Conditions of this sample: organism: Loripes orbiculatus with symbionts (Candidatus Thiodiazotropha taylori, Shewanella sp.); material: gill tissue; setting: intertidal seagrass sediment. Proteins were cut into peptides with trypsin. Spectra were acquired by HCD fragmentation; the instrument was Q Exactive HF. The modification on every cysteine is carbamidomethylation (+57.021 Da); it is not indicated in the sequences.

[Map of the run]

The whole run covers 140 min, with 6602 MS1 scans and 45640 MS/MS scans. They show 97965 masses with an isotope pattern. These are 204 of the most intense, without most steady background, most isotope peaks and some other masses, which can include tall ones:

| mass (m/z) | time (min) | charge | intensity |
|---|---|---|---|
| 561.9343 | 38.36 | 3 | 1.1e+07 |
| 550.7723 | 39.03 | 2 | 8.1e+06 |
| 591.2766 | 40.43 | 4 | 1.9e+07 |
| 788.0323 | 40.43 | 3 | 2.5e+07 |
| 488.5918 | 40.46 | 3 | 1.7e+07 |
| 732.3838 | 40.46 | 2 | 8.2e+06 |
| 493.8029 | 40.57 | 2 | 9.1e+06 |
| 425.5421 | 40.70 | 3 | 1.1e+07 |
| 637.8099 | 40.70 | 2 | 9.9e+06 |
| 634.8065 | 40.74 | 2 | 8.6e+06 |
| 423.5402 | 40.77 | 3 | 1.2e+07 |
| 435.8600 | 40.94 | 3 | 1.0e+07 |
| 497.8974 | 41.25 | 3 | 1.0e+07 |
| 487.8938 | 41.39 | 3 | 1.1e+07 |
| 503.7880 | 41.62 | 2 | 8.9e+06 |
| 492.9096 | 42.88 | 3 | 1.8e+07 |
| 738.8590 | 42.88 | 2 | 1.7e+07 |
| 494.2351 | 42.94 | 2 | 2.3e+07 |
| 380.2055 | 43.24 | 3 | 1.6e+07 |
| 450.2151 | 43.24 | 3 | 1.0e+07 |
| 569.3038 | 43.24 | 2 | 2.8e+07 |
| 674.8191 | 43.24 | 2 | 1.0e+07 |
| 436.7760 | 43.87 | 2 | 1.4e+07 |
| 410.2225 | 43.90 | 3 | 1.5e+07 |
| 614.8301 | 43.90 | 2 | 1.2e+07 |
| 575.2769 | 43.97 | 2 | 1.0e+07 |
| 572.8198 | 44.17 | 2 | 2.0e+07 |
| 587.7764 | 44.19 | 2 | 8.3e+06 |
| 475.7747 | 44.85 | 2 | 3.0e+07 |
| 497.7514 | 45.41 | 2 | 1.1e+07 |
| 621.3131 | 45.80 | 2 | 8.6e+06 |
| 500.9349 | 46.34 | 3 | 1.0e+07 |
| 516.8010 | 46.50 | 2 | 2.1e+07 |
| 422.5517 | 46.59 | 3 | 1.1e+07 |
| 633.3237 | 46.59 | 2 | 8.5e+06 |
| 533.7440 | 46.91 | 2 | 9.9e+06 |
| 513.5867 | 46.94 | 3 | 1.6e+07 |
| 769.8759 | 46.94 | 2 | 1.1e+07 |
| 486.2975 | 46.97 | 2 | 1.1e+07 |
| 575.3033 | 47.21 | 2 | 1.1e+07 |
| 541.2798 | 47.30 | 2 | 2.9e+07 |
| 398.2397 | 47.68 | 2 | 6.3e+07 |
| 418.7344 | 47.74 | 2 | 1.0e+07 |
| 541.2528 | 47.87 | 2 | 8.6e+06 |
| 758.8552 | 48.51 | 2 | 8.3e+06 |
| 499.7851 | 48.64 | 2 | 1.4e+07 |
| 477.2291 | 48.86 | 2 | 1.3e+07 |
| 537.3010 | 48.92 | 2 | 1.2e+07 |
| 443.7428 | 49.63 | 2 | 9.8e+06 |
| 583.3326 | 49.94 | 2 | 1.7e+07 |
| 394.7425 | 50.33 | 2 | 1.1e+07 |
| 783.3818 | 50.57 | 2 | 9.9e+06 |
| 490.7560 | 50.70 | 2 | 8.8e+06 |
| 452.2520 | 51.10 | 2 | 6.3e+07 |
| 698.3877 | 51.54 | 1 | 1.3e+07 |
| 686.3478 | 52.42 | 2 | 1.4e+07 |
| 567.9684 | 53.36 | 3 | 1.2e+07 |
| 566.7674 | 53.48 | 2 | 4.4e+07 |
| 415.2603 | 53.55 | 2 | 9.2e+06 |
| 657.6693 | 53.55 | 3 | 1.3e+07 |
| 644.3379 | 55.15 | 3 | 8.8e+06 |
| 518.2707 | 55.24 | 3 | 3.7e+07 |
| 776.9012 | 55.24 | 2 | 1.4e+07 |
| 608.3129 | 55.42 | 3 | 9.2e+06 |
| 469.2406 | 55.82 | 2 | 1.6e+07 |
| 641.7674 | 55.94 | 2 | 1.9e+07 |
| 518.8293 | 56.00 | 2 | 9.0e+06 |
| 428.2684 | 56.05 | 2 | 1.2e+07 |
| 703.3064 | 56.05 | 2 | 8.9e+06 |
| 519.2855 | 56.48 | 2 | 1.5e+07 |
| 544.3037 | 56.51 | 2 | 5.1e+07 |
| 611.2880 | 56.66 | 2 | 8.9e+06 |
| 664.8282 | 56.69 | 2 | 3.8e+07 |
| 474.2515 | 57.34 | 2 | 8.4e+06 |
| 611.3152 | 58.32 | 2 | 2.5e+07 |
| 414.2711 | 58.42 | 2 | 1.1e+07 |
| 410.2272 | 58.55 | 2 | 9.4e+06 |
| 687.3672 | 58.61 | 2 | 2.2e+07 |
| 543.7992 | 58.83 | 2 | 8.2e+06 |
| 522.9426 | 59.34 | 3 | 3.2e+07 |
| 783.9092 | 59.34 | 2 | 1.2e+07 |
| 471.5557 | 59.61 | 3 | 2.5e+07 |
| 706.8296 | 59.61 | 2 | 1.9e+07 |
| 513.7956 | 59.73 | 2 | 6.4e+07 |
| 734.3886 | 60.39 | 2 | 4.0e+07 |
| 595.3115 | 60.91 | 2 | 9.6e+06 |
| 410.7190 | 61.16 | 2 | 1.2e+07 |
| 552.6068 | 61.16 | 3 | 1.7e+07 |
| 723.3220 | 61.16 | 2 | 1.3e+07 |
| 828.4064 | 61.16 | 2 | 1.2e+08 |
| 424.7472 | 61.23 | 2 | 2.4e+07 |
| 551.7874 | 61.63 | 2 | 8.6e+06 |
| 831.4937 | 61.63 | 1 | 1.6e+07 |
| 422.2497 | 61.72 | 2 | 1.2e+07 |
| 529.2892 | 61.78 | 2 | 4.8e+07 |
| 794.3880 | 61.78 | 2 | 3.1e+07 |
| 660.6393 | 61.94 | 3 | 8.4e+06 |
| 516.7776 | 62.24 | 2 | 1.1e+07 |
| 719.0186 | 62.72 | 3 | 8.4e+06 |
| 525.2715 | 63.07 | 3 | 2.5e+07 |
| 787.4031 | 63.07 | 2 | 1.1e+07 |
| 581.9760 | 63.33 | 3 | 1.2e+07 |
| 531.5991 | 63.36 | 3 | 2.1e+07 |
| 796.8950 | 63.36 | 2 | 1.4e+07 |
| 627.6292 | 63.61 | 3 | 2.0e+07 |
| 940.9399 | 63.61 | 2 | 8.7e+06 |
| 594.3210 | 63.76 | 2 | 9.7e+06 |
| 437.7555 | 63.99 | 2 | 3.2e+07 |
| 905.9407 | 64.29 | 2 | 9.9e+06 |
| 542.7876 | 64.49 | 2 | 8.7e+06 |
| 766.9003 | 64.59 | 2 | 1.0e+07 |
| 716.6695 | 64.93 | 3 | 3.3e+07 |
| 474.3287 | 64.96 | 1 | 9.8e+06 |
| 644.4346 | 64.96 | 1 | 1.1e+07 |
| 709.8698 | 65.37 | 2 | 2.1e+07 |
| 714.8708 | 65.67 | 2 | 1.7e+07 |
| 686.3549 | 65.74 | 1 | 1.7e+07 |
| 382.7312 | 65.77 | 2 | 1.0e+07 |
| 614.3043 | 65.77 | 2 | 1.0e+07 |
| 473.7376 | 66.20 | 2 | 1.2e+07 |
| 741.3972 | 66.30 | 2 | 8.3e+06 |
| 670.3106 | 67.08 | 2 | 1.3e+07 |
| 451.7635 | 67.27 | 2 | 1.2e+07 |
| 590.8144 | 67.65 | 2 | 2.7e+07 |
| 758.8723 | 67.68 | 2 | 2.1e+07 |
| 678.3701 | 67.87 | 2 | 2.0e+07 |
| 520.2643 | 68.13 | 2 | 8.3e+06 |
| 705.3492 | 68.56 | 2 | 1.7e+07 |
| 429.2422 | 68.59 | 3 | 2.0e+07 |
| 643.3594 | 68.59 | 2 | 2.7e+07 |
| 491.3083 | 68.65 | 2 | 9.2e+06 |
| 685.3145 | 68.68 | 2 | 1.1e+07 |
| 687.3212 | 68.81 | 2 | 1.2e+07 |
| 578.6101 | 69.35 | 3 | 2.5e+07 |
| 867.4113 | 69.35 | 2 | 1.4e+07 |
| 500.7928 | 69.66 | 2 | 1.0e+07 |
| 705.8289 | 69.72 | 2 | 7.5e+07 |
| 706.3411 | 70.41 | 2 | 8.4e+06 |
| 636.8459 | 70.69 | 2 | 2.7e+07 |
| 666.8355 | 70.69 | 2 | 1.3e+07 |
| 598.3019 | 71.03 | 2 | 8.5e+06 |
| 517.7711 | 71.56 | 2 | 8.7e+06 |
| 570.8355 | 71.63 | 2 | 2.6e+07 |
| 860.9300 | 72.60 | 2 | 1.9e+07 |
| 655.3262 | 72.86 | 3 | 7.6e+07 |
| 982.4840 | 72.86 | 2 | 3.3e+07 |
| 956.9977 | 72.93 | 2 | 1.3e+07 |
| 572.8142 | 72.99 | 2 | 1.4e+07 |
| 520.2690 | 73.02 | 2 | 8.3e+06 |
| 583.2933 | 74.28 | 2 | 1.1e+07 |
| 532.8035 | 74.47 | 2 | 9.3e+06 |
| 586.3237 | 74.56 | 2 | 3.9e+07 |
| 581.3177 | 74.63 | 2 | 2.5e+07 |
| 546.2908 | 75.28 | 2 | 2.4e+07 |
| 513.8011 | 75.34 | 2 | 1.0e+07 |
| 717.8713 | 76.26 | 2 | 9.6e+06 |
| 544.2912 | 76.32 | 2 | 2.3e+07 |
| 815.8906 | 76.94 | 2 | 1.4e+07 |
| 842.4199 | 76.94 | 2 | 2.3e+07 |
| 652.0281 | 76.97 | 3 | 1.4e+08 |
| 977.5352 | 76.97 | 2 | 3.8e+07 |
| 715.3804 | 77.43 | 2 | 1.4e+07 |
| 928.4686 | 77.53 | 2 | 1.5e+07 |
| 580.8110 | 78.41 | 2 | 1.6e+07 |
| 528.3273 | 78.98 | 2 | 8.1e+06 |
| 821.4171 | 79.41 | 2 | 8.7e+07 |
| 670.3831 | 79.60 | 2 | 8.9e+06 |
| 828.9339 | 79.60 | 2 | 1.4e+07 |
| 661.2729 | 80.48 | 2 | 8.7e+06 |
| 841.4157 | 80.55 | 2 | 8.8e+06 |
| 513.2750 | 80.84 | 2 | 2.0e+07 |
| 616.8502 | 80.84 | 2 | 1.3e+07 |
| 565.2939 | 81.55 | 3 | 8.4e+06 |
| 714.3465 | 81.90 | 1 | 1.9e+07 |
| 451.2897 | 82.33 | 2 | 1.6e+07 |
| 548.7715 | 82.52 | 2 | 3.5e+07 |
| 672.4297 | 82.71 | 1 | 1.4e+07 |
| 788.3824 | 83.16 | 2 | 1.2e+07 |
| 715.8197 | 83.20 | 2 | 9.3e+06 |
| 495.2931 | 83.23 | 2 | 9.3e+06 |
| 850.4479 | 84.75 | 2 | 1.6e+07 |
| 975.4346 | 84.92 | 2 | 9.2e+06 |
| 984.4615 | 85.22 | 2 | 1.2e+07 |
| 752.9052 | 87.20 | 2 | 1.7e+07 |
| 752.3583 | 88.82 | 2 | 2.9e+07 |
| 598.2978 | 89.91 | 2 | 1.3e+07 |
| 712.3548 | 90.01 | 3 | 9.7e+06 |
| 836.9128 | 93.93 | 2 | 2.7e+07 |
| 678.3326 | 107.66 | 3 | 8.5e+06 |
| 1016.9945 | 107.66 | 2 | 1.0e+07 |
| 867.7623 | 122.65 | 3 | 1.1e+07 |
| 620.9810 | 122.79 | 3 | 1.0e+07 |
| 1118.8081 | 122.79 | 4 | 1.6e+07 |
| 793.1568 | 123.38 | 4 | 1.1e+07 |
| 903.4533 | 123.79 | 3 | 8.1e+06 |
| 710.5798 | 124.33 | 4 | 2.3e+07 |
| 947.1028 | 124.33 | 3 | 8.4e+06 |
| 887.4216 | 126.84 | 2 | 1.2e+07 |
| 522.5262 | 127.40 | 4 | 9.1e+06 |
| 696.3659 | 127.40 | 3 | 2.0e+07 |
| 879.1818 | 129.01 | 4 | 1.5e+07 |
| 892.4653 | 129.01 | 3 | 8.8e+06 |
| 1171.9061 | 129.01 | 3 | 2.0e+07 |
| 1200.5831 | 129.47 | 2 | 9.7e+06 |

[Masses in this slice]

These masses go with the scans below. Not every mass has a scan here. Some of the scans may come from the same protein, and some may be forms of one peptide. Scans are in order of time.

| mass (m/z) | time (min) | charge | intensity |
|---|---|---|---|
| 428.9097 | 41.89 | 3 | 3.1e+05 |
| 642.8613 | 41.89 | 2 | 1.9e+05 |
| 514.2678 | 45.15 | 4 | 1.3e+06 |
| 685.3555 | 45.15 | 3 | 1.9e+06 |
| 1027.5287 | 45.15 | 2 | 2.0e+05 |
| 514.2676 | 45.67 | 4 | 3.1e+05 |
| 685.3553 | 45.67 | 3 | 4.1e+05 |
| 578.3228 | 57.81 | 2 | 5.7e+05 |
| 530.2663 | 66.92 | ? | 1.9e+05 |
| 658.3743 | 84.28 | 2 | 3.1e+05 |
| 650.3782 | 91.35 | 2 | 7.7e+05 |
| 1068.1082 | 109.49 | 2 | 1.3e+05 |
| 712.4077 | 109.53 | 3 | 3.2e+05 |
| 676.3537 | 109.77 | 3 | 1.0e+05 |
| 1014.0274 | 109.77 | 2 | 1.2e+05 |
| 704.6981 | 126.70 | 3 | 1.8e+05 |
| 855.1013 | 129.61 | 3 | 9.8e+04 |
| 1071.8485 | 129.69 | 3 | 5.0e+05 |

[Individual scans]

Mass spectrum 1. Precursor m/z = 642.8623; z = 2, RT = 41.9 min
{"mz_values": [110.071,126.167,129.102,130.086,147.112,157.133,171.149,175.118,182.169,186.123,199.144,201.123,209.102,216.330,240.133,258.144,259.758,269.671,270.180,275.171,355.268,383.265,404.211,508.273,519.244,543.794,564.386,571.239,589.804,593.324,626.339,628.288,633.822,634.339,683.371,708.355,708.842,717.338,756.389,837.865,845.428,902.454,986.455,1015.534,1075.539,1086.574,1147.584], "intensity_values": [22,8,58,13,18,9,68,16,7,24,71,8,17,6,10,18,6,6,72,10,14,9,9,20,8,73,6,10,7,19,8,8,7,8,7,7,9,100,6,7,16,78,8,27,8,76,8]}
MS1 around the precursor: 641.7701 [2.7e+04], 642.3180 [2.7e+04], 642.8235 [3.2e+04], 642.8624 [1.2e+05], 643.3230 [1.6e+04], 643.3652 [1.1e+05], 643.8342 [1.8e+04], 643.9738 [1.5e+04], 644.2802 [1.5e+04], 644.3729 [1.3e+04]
Plausible peptides:
1) VVALGKPTDEQK (prob. 99%)
Assignments: y1-H2O at 129.102, y1-NH3 at 130.086, y1 at 147.112, a2 at 171.149, GK internal at 186.123, b2 at 199.144, y2-NH3 at 258.144, b3 at 270.180, y2 at 275.171, a4 at 355.268, b4 at 383.265, y3 at 404.211, y9++ at 508.273, y4 at 519.244, y10++ at 543.794, y11++ at 593.324, precursor-NH3++ at 634.339, y6 at 717.338, y7 at 845.428, y8 at 902.454, y9 at 1015.534, y10 at 1086.574

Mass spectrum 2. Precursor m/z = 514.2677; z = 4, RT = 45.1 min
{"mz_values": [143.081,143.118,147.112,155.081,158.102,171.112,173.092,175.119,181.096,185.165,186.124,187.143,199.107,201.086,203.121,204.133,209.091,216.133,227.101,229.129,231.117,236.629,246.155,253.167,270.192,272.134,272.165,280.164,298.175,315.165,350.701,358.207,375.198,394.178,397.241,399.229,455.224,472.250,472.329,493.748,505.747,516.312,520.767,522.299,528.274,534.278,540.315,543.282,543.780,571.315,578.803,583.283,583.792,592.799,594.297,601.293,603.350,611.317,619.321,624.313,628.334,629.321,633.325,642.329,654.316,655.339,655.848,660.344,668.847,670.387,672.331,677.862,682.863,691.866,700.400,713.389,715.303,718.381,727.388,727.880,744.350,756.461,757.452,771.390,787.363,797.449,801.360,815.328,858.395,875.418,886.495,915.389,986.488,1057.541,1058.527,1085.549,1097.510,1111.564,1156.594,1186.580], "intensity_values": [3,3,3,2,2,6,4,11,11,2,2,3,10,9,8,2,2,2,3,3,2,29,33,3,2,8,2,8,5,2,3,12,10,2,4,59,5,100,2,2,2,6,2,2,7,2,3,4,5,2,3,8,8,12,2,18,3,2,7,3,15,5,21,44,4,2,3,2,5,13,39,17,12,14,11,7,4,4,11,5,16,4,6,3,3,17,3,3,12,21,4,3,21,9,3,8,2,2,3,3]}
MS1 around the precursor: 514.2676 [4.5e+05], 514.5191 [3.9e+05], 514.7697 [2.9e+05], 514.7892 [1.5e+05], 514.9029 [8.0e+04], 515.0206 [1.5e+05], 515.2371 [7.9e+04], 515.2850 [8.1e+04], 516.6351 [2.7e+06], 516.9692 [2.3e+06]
Plausible peptides:
1) IREETDGGKPTVVAEPEAR (prob. 99%)
Assignments: VA-CO internal at 143.118, VA internal at 171.112, AE-CO internal at 173.092, y1 at 175.119, PT-H2O internal at 181.096, GK internal at 186.124, PT internal at 199.107, AE internal at 201.086, EP-H2O internal at 209.091, EP internal at 227.101, y2-NH3 at 229.129, y4++ at 236.629, y2 at 246.155, b2-NH3 at 253.167, b2 at 270.192, PTV-H2O internal at 280.164, PTV internal at 298.175, b5++ at 315.165, y3 at 375.198, PTVV internal at 397.241, b3 at 399.229, y4-NH3 at 455.224, y4 at 472.250, b9++ at 493.748, b4 at 528.274, y5-H2O at 583.283, b11-H2O++ at 583.792, b11++ at 592.799, y5 at 601.293, b5-H2O at 611.317, b5 at 629.321, b12-H2O++ at 633.325, b12++ at 642.329, y6-H2O at 654.316, y13++ at 655.848, y6 at 672.331, b13-H2O++ at 682.863, b13++ at 691.866, b14-H2O++ at 718.381, b14++ at 727.388, b6 at 744.350, y7 at 771.390, b8 at 858.395, b9 at 986.488

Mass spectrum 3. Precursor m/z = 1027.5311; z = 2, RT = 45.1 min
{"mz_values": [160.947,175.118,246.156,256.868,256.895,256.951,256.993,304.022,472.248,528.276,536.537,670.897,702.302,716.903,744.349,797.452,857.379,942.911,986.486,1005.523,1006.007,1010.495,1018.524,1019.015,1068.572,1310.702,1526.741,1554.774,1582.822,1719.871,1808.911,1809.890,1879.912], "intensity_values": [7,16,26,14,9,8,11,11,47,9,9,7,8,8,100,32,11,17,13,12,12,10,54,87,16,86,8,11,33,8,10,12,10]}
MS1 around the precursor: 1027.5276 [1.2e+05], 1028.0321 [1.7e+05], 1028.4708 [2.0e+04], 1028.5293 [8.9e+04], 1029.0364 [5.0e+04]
The same neutral mass as scan 2, in a different charge state and at about the same time. Recurring here: that scan's b4, b6, b9, y1, y2 and y4.
Plausible peptides:
1) IREETDGGKPTVVAEPEAR (prob. 90%)
Assignments: y1 at 175.118, y2 at 246.156, y4 at 472.248, b4 at 528.276, b6 at 744.349, b9 at 986.486, precursor-H2O++ at 1018.524, precursor-NH3++ at 1019.015, y10 at 1068.572, y13 at 1310.702, b17 at 1808.911

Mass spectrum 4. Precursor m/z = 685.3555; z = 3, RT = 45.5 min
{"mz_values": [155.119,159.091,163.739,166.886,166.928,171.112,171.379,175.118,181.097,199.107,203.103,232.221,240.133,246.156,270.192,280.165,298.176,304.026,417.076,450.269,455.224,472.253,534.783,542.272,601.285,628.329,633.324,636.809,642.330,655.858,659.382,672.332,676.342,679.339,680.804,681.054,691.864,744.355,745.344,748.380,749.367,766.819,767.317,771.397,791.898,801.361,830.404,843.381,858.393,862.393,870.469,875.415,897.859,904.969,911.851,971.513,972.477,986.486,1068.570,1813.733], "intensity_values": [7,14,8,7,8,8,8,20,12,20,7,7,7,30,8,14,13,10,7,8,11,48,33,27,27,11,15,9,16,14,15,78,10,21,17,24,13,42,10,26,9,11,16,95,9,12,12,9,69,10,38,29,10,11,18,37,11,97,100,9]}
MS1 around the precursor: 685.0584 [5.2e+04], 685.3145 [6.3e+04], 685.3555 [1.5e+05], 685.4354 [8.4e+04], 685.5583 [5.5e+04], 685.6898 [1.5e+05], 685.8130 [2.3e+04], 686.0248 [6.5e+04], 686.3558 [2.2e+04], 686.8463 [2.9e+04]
The same neutral mass as scan 2, at another charge and at about the same time. The peaks in common include scan 2's b13++, y1, y2, y4, y5, y6, y7 and y13++.
Plausible peptides:
1) IREETDGGKPTVVAEPEAR (prob. 99%)
Assignments: VA internal at 171.112, y1 at 175.118, PT-H2O internal at 181.097, PT internal at 199.107, y2 at 246.156, b2 at 270.192, PTV-H2O internal at 280.165, PTV internal at 298.176, y4-NH3 at 455.224, y4 at 472.253, y10++ at 534.783, b10++ at 542.272, y5 at 601.285, b12-H2O++ at 633.324, b12++ at 642.330, y13++ at 655.858, y6 at 672.332, precursor-H2O+++ at 679.339, b13++ at 691.864, b6 at 744.355, y7 at 771.397, b15++ at 791.898, b7 at 801.361, a8 at 830.404, b8 at 858.393, y8 at 870.469, b17++ at 904.969, y9 at 971.513, b9 at 986.486, y10 at 1068.570

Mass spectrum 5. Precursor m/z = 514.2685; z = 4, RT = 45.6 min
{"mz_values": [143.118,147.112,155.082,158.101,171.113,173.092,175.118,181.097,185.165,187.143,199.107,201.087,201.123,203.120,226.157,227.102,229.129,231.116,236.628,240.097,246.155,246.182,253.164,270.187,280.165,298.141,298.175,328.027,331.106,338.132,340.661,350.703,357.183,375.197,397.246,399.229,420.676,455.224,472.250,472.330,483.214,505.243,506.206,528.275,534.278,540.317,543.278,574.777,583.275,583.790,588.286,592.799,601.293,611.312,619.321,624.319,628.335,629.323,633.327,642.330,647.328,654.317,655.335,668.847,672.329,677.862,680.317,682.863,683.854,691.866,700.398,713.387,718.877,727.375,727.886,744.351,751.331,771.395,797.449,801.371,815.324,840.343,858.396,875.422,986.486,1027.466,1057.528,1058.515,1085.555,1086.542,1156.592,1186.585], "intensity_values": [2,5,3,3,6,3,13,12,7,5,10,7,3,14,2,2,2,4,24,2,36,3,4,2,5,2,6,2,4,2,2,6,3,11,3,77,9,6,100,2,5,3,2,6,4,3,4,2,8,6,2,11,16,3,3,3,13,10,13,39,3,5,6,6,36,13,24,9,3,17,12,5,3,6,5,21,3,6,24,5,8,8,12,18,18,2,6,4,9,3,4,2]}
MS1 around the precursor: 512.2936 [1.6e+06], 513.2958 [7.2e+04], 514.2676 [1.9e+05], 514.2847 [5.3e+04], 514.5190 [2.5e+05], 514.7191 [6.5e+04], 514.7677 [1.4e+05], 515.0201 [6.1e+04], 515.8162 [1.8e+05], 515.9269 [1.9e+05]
Same neutral mass as scan 4, in a different charge state and at about the same time. Shared peaks include that scan's b12++, b13++, y1, y2, y4, y5, y6 and y7.
Plausible peptides:
1) IREETDGGKPTVVAEPEAR (prob. 99%)
Assignments: VA-CO internal at 143.118, VA internal at 171.113, AE-CO internal at 173.092, y1 at 175.118, PT-H2O internal at 181.097, PT internal at 199.107, AE internal at 201.087, TV internal at 201.123, EP internal at 227.102, y2-NH3 at 229.129, y4++ at 236.628, y2 at 246.155, b2-NH3 at 253.164, PTV-H2O internal at 280.165, AEP internal at 298.141, PTV internal at 298.175, y3-H2O at 357.183, y3 at 375.197, PTVV internal at 397.246, y4-NH3 at 455.224, y4 at 472.250, b4 at 528.275, b11-H2O++ at 583.790, b11++ at 592.799, y5 at 601.293, b5-H2O at 611.312, b5 at 629.323, b12-H2O++ at 633.327, b12++ at 642.330, y6-H2O at 654.317, y6 at 672.329, b13-H2O++ at 682.863, b13++ at 691.866, b14-NH3++ at 718.877, b6 at 744.351, y7 at 771.395, b7 at 801.371, b8 at 858.396, b9 at 986.486

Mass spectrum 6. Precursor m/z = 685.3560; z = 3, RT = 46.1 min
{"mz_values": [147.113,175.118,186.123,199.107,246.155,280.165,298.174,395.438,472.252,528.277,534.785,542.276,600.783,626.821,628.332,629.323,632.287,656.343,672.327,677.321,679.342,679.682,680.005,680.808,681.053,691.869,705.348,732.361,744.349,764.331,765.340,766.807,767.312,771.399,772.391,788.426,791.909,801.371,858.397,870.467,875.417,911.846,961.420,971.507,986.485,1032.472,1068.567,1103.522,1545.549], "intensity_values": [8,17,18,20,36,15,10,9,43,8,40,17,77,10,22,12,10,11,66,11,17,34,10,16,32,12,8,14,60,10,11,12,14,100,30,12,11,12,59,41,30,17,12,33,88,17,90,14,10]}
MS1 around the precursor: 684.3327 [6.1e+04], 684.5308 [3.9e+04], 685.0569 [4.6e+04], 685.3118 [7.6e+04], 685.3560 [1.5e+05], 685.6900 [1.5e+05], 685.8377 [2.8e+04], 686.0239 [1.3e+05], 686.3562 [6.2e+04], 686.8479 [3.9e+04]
Same neutral mass as scan 5, in a different charge state and at about the same time. Recurring here: scan 5's b8, b9, b13++, y1, y2, y4, y6 and y7.
Plausible peptides:
1) IREETDGGKPTVVAEPEAR (prob. 99%)
Assignments: y1 at 175.118, GK internal at 186.123, PT internal at 199.107, y2 at 246.155, PTV-H2O internal at 280.165, PTV internal at 298.174, y4 at 472.252, b4 at 528.277, y10++ at 534.785, b10++ at 542.276, b5 at 629.323, y6 at 672.327, precursor-H2O+++ at 679.342, precursor-NH3+++ at 679.682, b13++ at 691.869, b6 at 744.349, y7 at 771.399, b15++ at 791.909, b7 at 801.371, b8 at 858.397, y8 at 870.467, y9 at 971.507, b9 at 986.485, y10 at 1068.567

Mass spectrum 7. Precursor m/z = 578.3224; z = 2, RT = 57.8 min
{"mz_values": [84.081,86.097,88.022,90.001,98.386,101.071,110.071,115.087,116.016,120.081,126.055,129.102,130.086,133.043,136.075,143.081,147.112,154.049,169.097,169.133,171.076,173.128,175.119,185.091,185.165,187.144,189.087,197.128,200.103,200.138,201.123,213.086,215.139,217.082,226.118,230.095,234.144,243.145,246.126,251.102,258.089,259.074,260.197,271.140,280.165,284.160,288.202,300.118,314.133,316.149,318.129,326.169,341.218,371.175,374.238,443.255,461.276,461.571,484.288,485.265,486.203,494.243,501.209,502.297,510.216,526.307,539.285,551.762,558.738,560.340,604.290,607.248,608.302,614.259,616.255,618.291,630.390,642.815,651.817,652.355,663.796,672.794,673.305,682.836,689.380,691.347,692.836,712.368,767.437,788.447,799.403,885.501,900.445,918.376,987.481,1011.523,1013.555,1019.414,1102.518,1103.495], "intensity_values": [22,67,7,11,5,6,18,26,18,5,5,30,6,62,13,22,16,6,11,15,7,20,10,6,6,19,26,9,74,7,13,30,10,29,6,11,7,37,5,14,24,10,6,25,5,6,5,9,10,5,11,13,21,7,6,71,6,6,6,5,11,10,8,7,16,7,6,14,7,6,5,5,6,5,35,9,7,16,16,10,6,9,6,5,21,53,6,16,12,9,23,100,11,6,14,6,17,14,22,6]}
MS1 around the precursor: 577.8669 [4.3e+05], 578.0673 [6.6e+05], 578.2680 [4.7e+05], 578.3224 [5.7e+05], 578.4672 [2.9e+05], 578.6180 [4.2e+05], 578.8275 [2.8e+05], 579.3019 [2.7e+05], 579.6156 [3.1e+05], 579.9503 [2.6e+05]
Plausible peptides:
1) AAGAPVEVNISK (prob. 99%)
Assignments: imm K-NH3 at 84.081, imm L/I at 86.097, a2 at 115.087, y1-H2O at 129.102, y1-NH3 at 130.086, b2 at 143.081, y1 at 147.112, b3 at 200.103, GAP internal at 226.118, y2 at 234.144, a4 at 243.145, b4 at 271.140, PVE internal at 326.169, y8++ at 443.255, y4 at 461.276, PVEVN internal at 539.285, y5 at 560.340, y6 at 689.380, y7 at 788.447, y8 at 885.501, y10 at 1013.555

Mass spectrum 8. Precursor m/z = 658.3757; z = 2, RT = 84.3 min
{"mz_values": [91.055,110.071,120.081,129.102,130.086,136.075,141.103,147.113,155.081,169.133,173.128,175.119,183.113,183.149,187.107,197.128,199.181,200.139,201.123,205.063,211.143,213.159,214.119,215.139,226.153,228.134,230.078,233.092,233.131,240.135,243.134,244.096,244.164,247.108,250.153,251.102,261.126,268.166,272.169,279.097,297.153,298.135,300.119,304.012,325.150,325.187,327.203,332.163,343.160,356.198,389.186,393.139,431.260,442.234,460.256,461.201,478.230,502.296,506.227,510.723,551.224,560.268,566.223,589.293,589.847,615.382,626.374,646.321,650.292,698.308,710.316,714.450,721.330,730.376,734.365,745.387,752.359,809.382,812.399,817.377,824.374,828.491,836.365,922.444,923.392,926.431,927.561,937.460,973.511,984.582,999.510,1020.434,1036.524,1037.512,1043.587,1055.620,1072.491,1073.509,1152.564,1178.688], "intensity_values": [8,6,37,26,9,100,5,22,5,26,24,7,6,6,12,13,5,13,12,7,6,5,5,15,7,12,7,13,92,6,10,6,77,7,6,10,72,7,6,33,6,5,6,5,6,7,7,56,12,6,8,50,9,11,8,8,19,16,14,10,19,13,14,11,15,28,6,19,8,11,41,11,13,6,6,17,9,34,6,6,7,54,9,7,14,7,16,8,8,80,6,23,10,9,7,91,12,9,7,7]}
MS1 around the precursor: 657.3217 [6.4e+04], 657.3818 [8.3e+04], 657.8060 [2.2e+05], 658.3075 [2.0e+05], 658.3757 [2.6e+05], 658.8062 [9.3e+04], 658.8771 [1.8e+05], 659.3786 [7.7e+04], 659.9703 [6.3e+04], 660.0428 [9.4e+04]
Plausible peptides:
1) M[Oxidation]LAGVNVLANAVK (prob. 99%)
Assignments: y1-H2O at 129.102, y1-NH3 at 130.086, y1 at 147.113, b2-CH4SO at 197.128, AGV internal at 228.134, a2 at 233.131, b2 at 261.126, b3-CH4SO at 268.166, b4-CH4SO at 325.187, NVL internal at 327.203, b3 at 332.163, b4 at 389.186, y4 at 431.260, y5 at 502.296, y6 at 615.382, precursor-CH4SO++ at 626.374, y7 at 714.450, y8 at 828.491, y9 at 927.561, y10 at 984.582, y11 at 1055.620

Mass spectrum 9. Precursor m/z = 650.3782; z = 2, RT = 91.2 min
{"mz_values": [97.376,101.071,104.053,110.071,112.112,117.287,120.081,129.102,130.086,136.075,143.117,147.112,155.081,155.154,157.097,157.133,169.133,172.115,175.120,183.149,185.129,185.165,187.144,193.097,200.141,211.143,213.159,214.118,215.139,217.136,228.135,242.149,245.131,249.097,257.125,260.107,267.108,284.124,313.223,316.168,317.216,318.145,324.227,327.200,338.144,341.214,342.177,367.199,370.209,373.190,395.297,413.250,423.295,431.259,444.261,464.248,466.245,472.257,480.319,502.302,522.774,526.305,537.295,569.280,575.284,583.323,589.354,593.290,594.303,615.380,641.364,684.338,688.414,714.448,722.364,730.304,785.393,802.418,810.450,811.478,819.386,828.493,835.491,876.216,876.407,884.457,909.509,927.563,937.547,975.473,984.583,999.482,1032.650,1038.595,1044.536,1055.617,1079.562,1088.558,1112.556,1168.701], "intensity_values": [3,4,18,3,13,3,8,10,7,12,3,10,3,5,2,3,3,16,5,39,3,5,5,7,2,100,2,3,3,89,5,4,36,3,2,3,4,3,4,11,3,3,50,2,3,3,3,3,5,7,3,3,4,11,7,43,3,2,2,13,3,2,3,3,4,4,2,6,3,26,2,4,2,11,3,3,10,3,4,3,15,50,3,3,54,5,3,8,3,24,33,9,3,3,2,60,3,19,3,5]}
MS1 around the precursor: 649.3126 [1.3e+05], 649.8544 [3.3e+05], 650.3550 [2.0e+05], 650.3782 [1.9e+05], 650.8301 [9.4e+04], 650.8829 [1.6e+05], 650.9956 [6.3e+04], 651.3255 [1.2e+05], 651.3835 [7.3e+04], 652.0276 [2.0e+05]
Compared with scan 8, this peptide measures about 16.00 Da lighter. Recurring here: scan 8's y4, y5, y6, y7, y8, y9, y10 and y11. Shifted by that mass: scan 8's b2 to 245.131, b3 to 316.168, b4 to 373.190.
Plausible peptides:
1) MLAGVNVLANAVK (prob. 99%)
Assignments: imm M at 104.053, y1-H2O at 129.102, y1-NH3 at 130.086, y1 at 147.112, a2 at 217.136, AGV internal at 228.135, LAG internal at 242.149, b2 at 245.131, ANA internal at 257.125, b3 at 316.168, y3 at 317.216, NVL internal at 327.200, AGVN internal at 342.177, GVNV internal at 370.209, b4 at 373.190, y4-H2O at 413.250, y4 at 431.259, a5 at 444.261, b5 at 472.257, y5 at 502.302, y6 at 615.380, precursor-H2O++ at 641.364, y7 at 714.448, y8 at 828.493, y9 at 927.563, y10 at 984.583, y11-NH3 at 1038.595, y11 at 1055.617, y12 at 1168.701

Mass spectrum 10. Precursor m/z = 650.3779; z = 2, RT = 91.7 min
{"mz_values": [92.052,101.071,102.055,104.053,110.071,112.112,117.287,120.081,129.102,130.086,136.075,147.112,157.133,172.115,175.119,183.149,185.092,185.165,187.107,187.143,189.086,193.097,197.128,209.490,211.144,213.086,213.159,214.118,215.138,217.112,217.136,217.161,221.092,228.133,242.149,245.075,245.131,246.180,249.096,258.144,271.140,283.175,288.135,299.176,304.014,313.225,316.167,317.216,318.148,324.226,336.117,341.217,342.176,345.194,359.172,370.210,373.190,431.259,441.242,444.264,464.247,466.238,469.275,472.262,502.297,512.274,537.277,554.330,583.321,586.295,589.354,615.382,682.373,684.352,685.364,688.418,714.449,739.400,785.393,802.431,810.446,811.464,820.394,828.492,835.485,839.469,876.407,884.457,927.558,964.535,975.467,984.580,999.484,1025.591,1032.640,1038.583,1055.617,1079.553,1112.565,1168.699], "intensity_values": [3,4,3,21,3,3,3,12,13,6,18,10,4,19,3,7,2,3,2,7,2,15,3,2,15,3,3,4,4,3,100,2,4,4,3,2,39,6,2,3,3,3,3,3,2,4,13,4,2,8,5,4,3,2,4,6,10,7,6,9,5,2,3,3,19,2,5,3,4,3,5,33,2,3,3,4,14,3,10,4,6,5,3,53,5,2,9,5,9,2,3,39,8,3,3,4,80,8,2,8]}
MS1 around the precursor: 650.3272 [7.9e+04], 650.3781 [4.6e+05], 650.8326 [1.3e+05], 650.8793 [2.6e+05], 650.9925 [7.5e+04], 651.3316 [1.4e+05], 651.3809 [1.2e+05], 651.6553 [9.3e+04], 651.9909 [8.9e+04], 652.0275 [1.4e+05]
The same precursor as scan 9 and at about the same time. The peaks in common include that scan's y5, y6, y7, y8, y9, y10, y11 and y12.
Plausible peptides:
1) MLAGVNVLANAVK (prob. 99%)
Assignments: imm M at 104.053, y1-H2O at 129.102, y1-NH3 at 130.086, y1 at 147.112, VL-CO internal at 185.165, VL internal at 213.159, VN internal at 214.118, a2 at 217.136, AGV internal at 228.133, LAG internal at 242.149, b2 at 245.131, y2 at 246.180, GVN internal at 271.140, b3 at 316.167, y3 at 317.216, LAGV internal at 341.217, AGVN internal at 342.176, a4 at 345.194, GVNV internal at 370.210, b4 at 373.190, y4 at 431.259, a5 at 444.264, b5 at 472.262, y5 at 502.297, b6 at 586.295, y6 at 615.382, b7 at 685.364, y7 at 714.449, y8-NH3 at 811.464, y8 at 828.492, y9 at 927.558, y10 at 984.580, y11-NH3 at 1038.583, y11 at 1055.617, y12 at 1168.699

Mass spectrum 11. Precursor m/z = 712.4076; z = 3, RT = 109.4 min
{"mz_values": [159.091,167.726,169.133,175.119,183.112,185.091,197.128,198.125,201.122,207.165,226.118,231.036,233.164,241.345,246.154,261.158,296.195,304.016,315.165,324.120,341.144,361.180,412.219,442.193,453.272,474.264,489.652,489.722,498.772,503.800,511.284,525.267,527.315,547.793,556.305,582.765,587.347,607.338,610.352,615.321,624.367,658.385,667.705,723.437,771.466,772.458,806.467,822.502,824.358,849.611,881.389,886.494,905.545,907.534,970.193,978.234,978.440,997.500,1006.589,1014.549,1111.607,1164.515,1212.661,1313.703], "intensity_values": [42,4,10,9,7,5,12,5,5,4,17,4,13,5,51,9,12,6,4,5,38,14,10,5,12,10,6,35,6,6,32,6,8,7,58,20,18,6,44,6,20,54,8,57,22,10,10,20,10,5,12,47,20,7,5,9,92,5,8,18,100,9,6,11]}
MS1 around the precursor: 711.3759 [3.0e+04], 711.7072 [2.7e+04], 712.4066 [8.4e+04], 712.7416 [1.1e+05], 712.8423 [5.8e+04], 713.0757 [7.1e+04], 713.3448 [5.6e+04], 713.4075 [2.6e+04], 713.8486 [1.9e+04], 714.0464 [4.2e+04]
Plausible peptides:
1) VPVSGAVIVTTPQDIALLDAR (prob. 99%)
Assignments: a2 at 169.133, y1 at 175.119, VT-H2O internal at 183.112, b2 at 197.128, VT internal at 201.122, PQ internal at 226.118, y2 at 246.154, b3 at 296.195, VSGA internal at 315.165, PQD internal at 341.144, y3 at 361.180, PVSGA internal at 412.219, TPQD internal at 442.193, y4 at 474.264, y9-H2O++ at 498.772, b6 at 511.284, PQDIA internal at 525.267, y10-NH3++ at 547.793, y10++ at 556.305, y5 at 587.347, b7 at 610.352, y6 at 658.385, b8 at 723.437, y7 at 771.466, b9 at 822.502, y8 at 886.494, b10-H2O at 905.545, b11-H2O at 1006.589, y9 at 1014.549, y10 at 1111.607, y11 at 1212.661, y12 at 1313.703

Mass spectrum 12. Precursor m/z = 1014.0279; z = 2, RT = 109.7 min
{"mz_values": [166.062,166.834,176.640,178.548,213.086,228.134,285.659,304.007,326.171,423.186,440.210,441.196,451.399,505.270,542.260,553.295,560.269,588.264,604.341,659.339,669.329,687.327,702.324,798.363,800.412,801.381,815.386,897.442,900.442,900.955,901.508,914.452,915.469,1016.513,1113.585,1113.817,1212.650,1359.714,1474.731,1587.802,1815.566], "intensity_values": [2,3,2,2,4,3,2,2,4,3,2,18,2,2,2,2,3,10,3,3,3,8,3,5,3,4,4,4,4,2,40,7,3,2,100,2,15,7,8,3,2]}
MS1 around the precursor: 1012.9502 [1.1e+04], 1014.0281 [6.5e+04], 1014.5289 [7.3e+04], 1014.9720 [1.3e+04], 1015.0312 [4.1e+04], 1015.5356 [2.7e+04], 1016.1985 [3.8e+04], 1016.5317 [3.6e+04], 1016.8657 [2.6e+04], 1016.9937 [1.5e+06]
Plausible peptides:
1) LNPDLDFVPDPTVVVSGSR (prob. 99%)
Assignments: PD internal at 213.086, b2 at 228.134, PDL internal at 326.171, b4-NH3 at 423.186, b4 at 440.210, PDLD internal at 441.196, y5 at 505.270, b5 at 553.295, PDLDF internal at 588.264, y6 at 604.341, PDLDFV internal at 687.327, b7-NH3 at 798.363, b7 at 815.386, b8-NH3 at 897.442, y17++ at 900.442, y9 at 901.508, b8 at 914.452, y10 at 1016.513, y11 at 1113.585, y12 at 1212.650, y13 at 1359.714, y14 at 1474.731, y15 at 1587.802

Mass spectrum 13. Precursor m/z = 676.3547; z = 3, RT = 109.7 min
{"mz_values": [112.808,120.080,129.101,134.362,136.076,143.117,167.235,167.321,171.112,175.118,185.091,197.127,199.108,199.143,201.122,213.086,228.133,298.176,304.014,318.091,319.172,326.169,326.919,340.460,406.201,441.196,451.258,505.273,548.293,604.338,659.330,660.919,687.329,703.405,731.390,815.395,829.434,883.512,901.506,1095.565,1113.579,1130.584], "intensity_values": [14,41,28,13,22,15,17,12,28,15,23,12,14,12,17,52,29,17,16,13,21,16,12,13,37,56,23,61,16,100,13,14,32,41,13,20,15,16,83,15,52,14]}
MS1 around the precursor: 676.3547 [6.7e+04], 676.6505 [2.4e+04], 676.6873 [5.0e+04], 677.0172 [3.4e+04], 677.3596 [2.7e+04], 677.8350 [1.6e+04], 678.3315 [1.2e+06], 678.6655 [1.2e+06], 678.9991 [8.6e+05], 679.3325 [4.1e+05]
Same neutral mass as scan 12, in a different charge state and at about the same time. Shared peaks include that scan's b2, b7, y5, y6, y9 and y11.
Plausible peptides:
1) LNPDLDFVPDPTVVVSGSR (prob. 99%)
Assignments: imm F at 120.080, PT-CO internal at 171.112, y1 at 175.118, PD-CO internal at 185.091, VP internal at 197.127, PT internal at 199.108, VV internal at 199.143, TV internal at 201.122, PD internal at 213.086, b2 at 228.133, PTV internal at 298.176, y3 at 319.172, PDL internal at 326.169, y4 at 406.201, PDLD internal at 441.196, y9++ at 451.258, y5 at 505.273, y11-H2O++ at 548.293, y6 at 604.338, PDLDFV internal at 687.329, y7 at 703.405, b7 at 815.395, y9-H2O at 883.512, y9 at 901.506, y11-H2O at 1095.565, y11 at 1113.579

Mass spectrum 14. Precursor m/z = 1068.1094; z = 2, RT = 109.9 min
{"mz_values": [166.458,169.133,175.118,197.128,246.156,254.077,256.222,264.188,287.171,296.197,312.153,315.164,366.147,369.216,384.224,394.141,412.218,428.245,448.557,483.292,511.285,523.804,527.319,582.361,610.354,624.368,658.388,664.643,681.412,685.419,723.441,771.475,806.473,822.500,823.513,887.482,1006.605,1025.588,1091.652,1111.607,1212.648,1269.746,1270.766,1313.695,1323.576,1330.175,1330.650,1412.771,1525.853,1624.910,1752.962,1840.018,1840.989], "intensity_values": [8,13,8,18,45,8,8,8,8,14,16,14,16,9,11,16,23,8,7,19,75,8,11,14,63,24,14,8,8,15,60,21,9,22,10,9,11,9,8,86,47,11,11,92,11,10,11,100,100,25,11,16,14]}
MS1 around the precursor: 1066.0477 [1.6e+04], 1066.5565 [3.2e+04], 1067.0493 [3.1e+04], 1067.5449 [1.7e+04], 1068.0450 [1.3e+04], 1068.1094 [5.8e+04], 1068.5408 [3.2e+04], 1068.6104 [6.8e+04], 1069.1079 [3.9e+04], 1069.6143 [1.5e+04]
The same neutral mass as scan 11, in a different charge state and at about the same time. Shared peaks include that scan's b9, y1, y2, y6, y7, y10, y11 and y12.
Plausible peptides:
1) VPVSGAVIVTTPQDIALLDAR (prob. 99%)
Assignments: a2 at 169.133, y1 at 175.118, b2 at 197.128, y2 at 246.156, b3 at 296.197, VSGA internal at 315.164, PVSGA internal at 412.218, a6 at 483.292, b6 at 511.285, a7 at 582.361, b7 at 610.354, y6 at 658.388, b8 at 723.441, y7 at 771.475, b9 at 822.500, b11-H2O at 1006.605, y10 at 1111.607, y11 at 1212.648, y12 at 1313.695, y13 at 1412.771, y14 at 1525.853, y15 at 1624.910, y17 at 1752.962, y18 at 1840.018

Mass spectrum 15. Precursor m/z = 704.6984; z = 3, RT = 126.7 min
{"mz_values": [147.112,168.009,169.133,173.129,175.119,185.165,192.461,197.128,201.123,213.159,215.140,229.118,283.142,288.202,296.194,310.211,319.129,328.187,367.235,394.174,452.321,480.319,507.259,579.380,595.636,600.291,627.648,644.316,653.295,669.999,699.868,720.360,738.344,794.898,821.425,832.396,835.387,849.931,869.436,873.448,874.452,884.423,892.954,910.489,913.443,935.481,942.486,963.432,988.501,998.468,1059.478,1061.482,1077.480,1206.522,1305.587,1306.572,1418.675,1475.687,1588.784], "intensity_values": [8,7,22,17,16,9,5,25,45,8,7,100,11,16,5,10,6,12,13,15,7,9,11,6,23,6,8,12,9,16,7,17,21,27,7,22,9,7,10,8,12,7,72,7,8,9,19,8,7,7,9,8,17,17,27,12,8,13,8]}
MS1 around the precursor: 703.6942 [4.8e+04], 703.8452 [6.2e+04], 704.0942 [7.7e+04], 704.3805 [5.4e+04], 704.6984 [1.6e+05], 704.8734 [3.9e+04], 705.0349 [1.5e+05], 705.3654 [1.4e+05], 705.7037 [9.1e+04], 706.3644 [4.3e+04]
Plausible peptides:
1) VEVPVLGIVENMSTHICSK (prob. 99%)
Assignments: y1 at 147.112, VP-CO internal at 169.133, VL-CO internal at 185.165, VP internal at 197.128, a2 at 201.123, VL internal at 213.159, b2 at 229.118, VPV internal at 296.194, PVL internal at 310.211, b3 at 328.187, PVLG internal at 367.235, y3 at 394.174, PVLGI internal at 480.319, y4 at 507.259, y16+++ at 595.636, y5 at 644.316, y11++ at 653.295, y13++ at 738.344, y14++ at 794.898, y7 at 832.396, y16++ at 892.954, y17++ at 942.486, y8 at 963.432, y9-H2O at 1059.478, y9 at 1077.480, y10 at 1206.522, y11 at 1305.587, y12 at 1418.675, y13 at 1475.687, y14 at 1588.784

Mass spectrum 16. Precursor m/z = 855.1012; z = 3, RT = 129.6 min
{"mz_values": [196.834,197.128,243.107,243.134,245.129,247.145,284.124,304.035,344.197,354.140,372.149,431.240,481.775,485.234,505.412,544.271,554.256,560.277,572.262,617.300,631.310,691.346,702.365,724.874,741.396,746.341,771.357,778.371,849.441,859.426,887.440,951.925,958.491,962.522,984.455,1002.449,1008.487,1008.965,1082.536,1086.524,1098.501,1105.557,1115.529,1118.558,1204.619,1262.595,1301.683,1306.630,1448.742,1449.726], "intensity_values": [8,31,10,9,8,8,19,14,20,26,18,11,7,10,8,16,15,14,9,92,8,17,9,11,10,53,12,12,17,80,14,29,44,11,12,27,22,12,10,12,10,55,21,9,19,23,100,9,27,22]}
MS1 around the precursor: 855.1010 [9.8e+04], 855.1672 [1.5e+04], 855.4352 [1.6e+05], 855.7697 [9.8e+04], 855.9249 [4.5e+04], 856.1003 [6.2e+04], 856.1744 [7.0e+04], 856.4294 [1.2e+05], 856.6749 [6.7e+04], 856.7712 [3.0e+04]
Plausible peptides:
1) ENQLSPADFIFPVFVLEGEQQR (prob. 99%)
Assignments: PV internal at 197.128, NQ internal at 243.107, LE internal at 243.134, FP internal at 245.129, VF internal at 247.145, PAD internal at 284.124, FPV internal at 344.197, b3-H2O at 354.140, b3 at 372.149, y3 at 431.240, b4 at 485.234, y9-H2O++ at 544.271, b5-H2O at 554.256, y4 at 560.277, b5 at 572.262, y5 at 617.300, PADFIF internal at 691.346, y12++ at 724.874, y6 at 746.341, y7 at 859.426, y8 at 958.491, b9-H2O at 984.455, b9 at 1002.449, b10-NH3 at 1098.501, y9 at 1105.557, b10 at 1115.529, y10 at 1204.619, b11 at 1262.595, y11 at 1301.683, y12 at 1448.742

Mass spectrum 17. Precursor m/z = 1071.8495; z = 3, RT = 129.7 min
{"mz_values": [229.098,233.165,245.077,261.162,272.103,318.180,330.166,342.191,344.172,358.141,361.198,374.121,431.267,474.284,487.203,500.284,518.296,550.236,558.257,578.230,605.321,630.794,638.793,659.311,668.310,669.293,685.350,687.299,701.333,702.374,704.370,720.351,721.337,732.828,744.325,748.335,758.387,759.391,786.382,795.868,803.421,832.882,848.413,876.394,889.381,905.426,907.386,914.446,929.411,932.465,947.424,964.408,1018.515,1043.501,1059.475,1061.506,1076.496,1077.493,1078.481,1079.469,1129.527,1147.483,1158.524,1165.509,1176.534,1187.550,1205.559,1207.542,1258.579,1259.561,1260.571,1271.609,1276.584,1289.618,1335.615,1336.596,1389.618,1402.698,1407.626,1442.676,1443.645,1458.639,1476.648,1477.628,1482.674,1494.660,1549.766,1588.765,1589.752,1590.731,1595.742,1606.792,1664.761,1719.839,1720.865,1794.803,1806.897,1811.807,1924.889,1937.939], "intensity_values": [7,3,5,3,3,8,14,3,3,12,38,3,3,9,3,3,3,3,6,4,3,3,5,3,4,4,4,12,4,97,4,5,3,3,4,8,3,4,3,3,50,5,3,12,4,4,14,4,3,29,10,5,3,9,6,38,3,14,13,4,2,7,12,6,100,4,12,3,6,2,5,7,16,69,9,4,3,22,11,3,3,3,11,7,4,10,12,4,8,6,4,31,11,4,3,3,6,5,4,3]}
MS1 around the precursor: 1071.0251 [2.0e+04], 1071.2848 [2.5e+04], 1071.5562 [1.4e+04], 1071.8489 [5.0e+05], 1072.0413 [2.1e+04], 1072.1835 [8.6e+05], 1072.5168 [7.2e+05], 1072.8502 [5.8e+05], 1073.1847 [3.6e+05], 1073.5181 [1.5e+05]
Plausible peptides:
1) SLEPMEGYGLQAMSIGFLIDEETPMIWR (prob. 99%)
Assignments: PM internal at 229.098, FL-CO internal at 233.165, DE internal at 245.077, FL internal at 261.162, IGF internal at 318.180, b3 at 330.166, y2-NH3 at 344.172, EPM internal at 358.141, y2 at 361.198, DEE internal at 374.121, IGFL internal at 431.267, y3 at 474.284, IDEE internal at 487.203, b5 at 558.257, PMEGY internal at 578.230, y4 at 605.321, b6-H2O at 669.293, y5-NH3 at 685.350, b6 at 687.299, y5 at 702.374, b7 at 744.325, y6 at 803.421, b8-H2O at 889.381, b8 at 907.386, y7-H2O at 914.446, y7 at 932.465, b9 at 964.408, y8-H2O at 1043.501, b10-H2O at 1059.475, y8 at 1061.506, b10 at 1077.493, y9-H2O at 1158.524, y9 at 1176.534, b11-H2O at 1187.550, b11 at 1205.559, b12-H2O at 1258.579, b12-NH3 at 1259.561, y10-H2O at 1271.609, b12 at 1276.584, y10 at 1289.618, b13-H2O at 1389.618, y11 at 1402.698, b13 at 1407.626, y25++ at 1442.676, b14-H2O at 1476.648, b14-NH3 at 1477.628, b14 at 1494.660, y12 at 1549.766, y13-H2O at 1588.765, b15-NH3 at 1590.731, y13 at 1606.792, b16 at 1664.761, b17-NH3 at 1794.803, y15 at 1806.897, y16 at 1937.939

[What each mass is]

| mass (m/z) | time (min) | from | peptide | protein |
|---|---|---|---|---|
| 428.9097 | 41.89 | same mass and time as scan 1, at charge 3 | VVALGKPTDEQK | ppk2 |
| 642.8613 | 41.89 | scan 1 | VVALGKPTDEQK | ppk2 |
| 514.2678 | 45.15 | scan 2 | IREETDGGKPTVVAEPEAR | apbC |
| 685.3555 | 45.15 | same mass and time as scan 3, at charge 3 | IREETDGGKPTVVAEPEAR | apbC |
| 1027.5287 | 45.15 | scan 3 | IREETDGGKPTVVAEPEAR | apbC |
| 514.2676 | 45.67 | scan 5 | IREETDGGKPTVVAEPEAR | apbC |
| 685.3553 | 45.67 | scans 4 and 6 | IREETDGGKPTVVAEPEAR | apbC |
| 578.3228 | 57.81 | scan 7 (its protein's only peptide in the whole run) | AAGAPVEVNISK | petA (rests on one peptide) |
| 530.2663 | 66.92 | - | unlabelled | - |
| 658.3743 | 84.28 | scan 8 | M[Oxidation]LAGVNVLANAVK | groL |
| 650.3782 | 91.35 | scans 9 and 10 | MLAGVNVLANAVK | groL |
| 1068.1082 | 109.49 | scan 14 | VPVSGAVIVTTPQDIALLDAR | apbC |
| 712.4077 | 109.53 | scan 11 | VPVSGAVIVTTPQDIALLDAR | apbC |
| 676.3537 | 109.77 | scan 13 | LNPDLDFVPDPTVVVSGSR | ppk2 |
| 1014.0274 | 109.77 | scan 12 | LNPDLDFVPDPTVVVSGSR | ppk2 |
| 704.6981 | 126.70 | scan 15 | VEVPVLGIVENMSTHICSK | apbC |
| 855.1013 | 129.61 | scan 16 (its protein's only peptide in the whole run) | ENQLSPADFIFPVFVLEGEQQR | hemB (rests on one peptide) |
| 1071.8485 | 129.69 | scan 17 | SLEPMEGYGLQAMSIGFLIDEETPMIWR | apbC |

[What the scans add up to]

- Scans 1, 12 and 13: 2 peptides of ADP/GDP-polyphosphate phosphotransferase (ppk2, A0A9E4U3L3, Candidatus Thiodiazotropha). These scans cover residues 105-116 and 269-287 of its 304 residues.
- Scans 2, 3, 4, 5, 6, 11, 14, 15 and 17: 4 peptides of Iron-sulfur cluster carrier protein (apbC, A0A9E4U238, Candidatus Thiodiazotropha). These scans cover residues 160-187, 229-249, 258-276 and 310-328 of its 363 residues.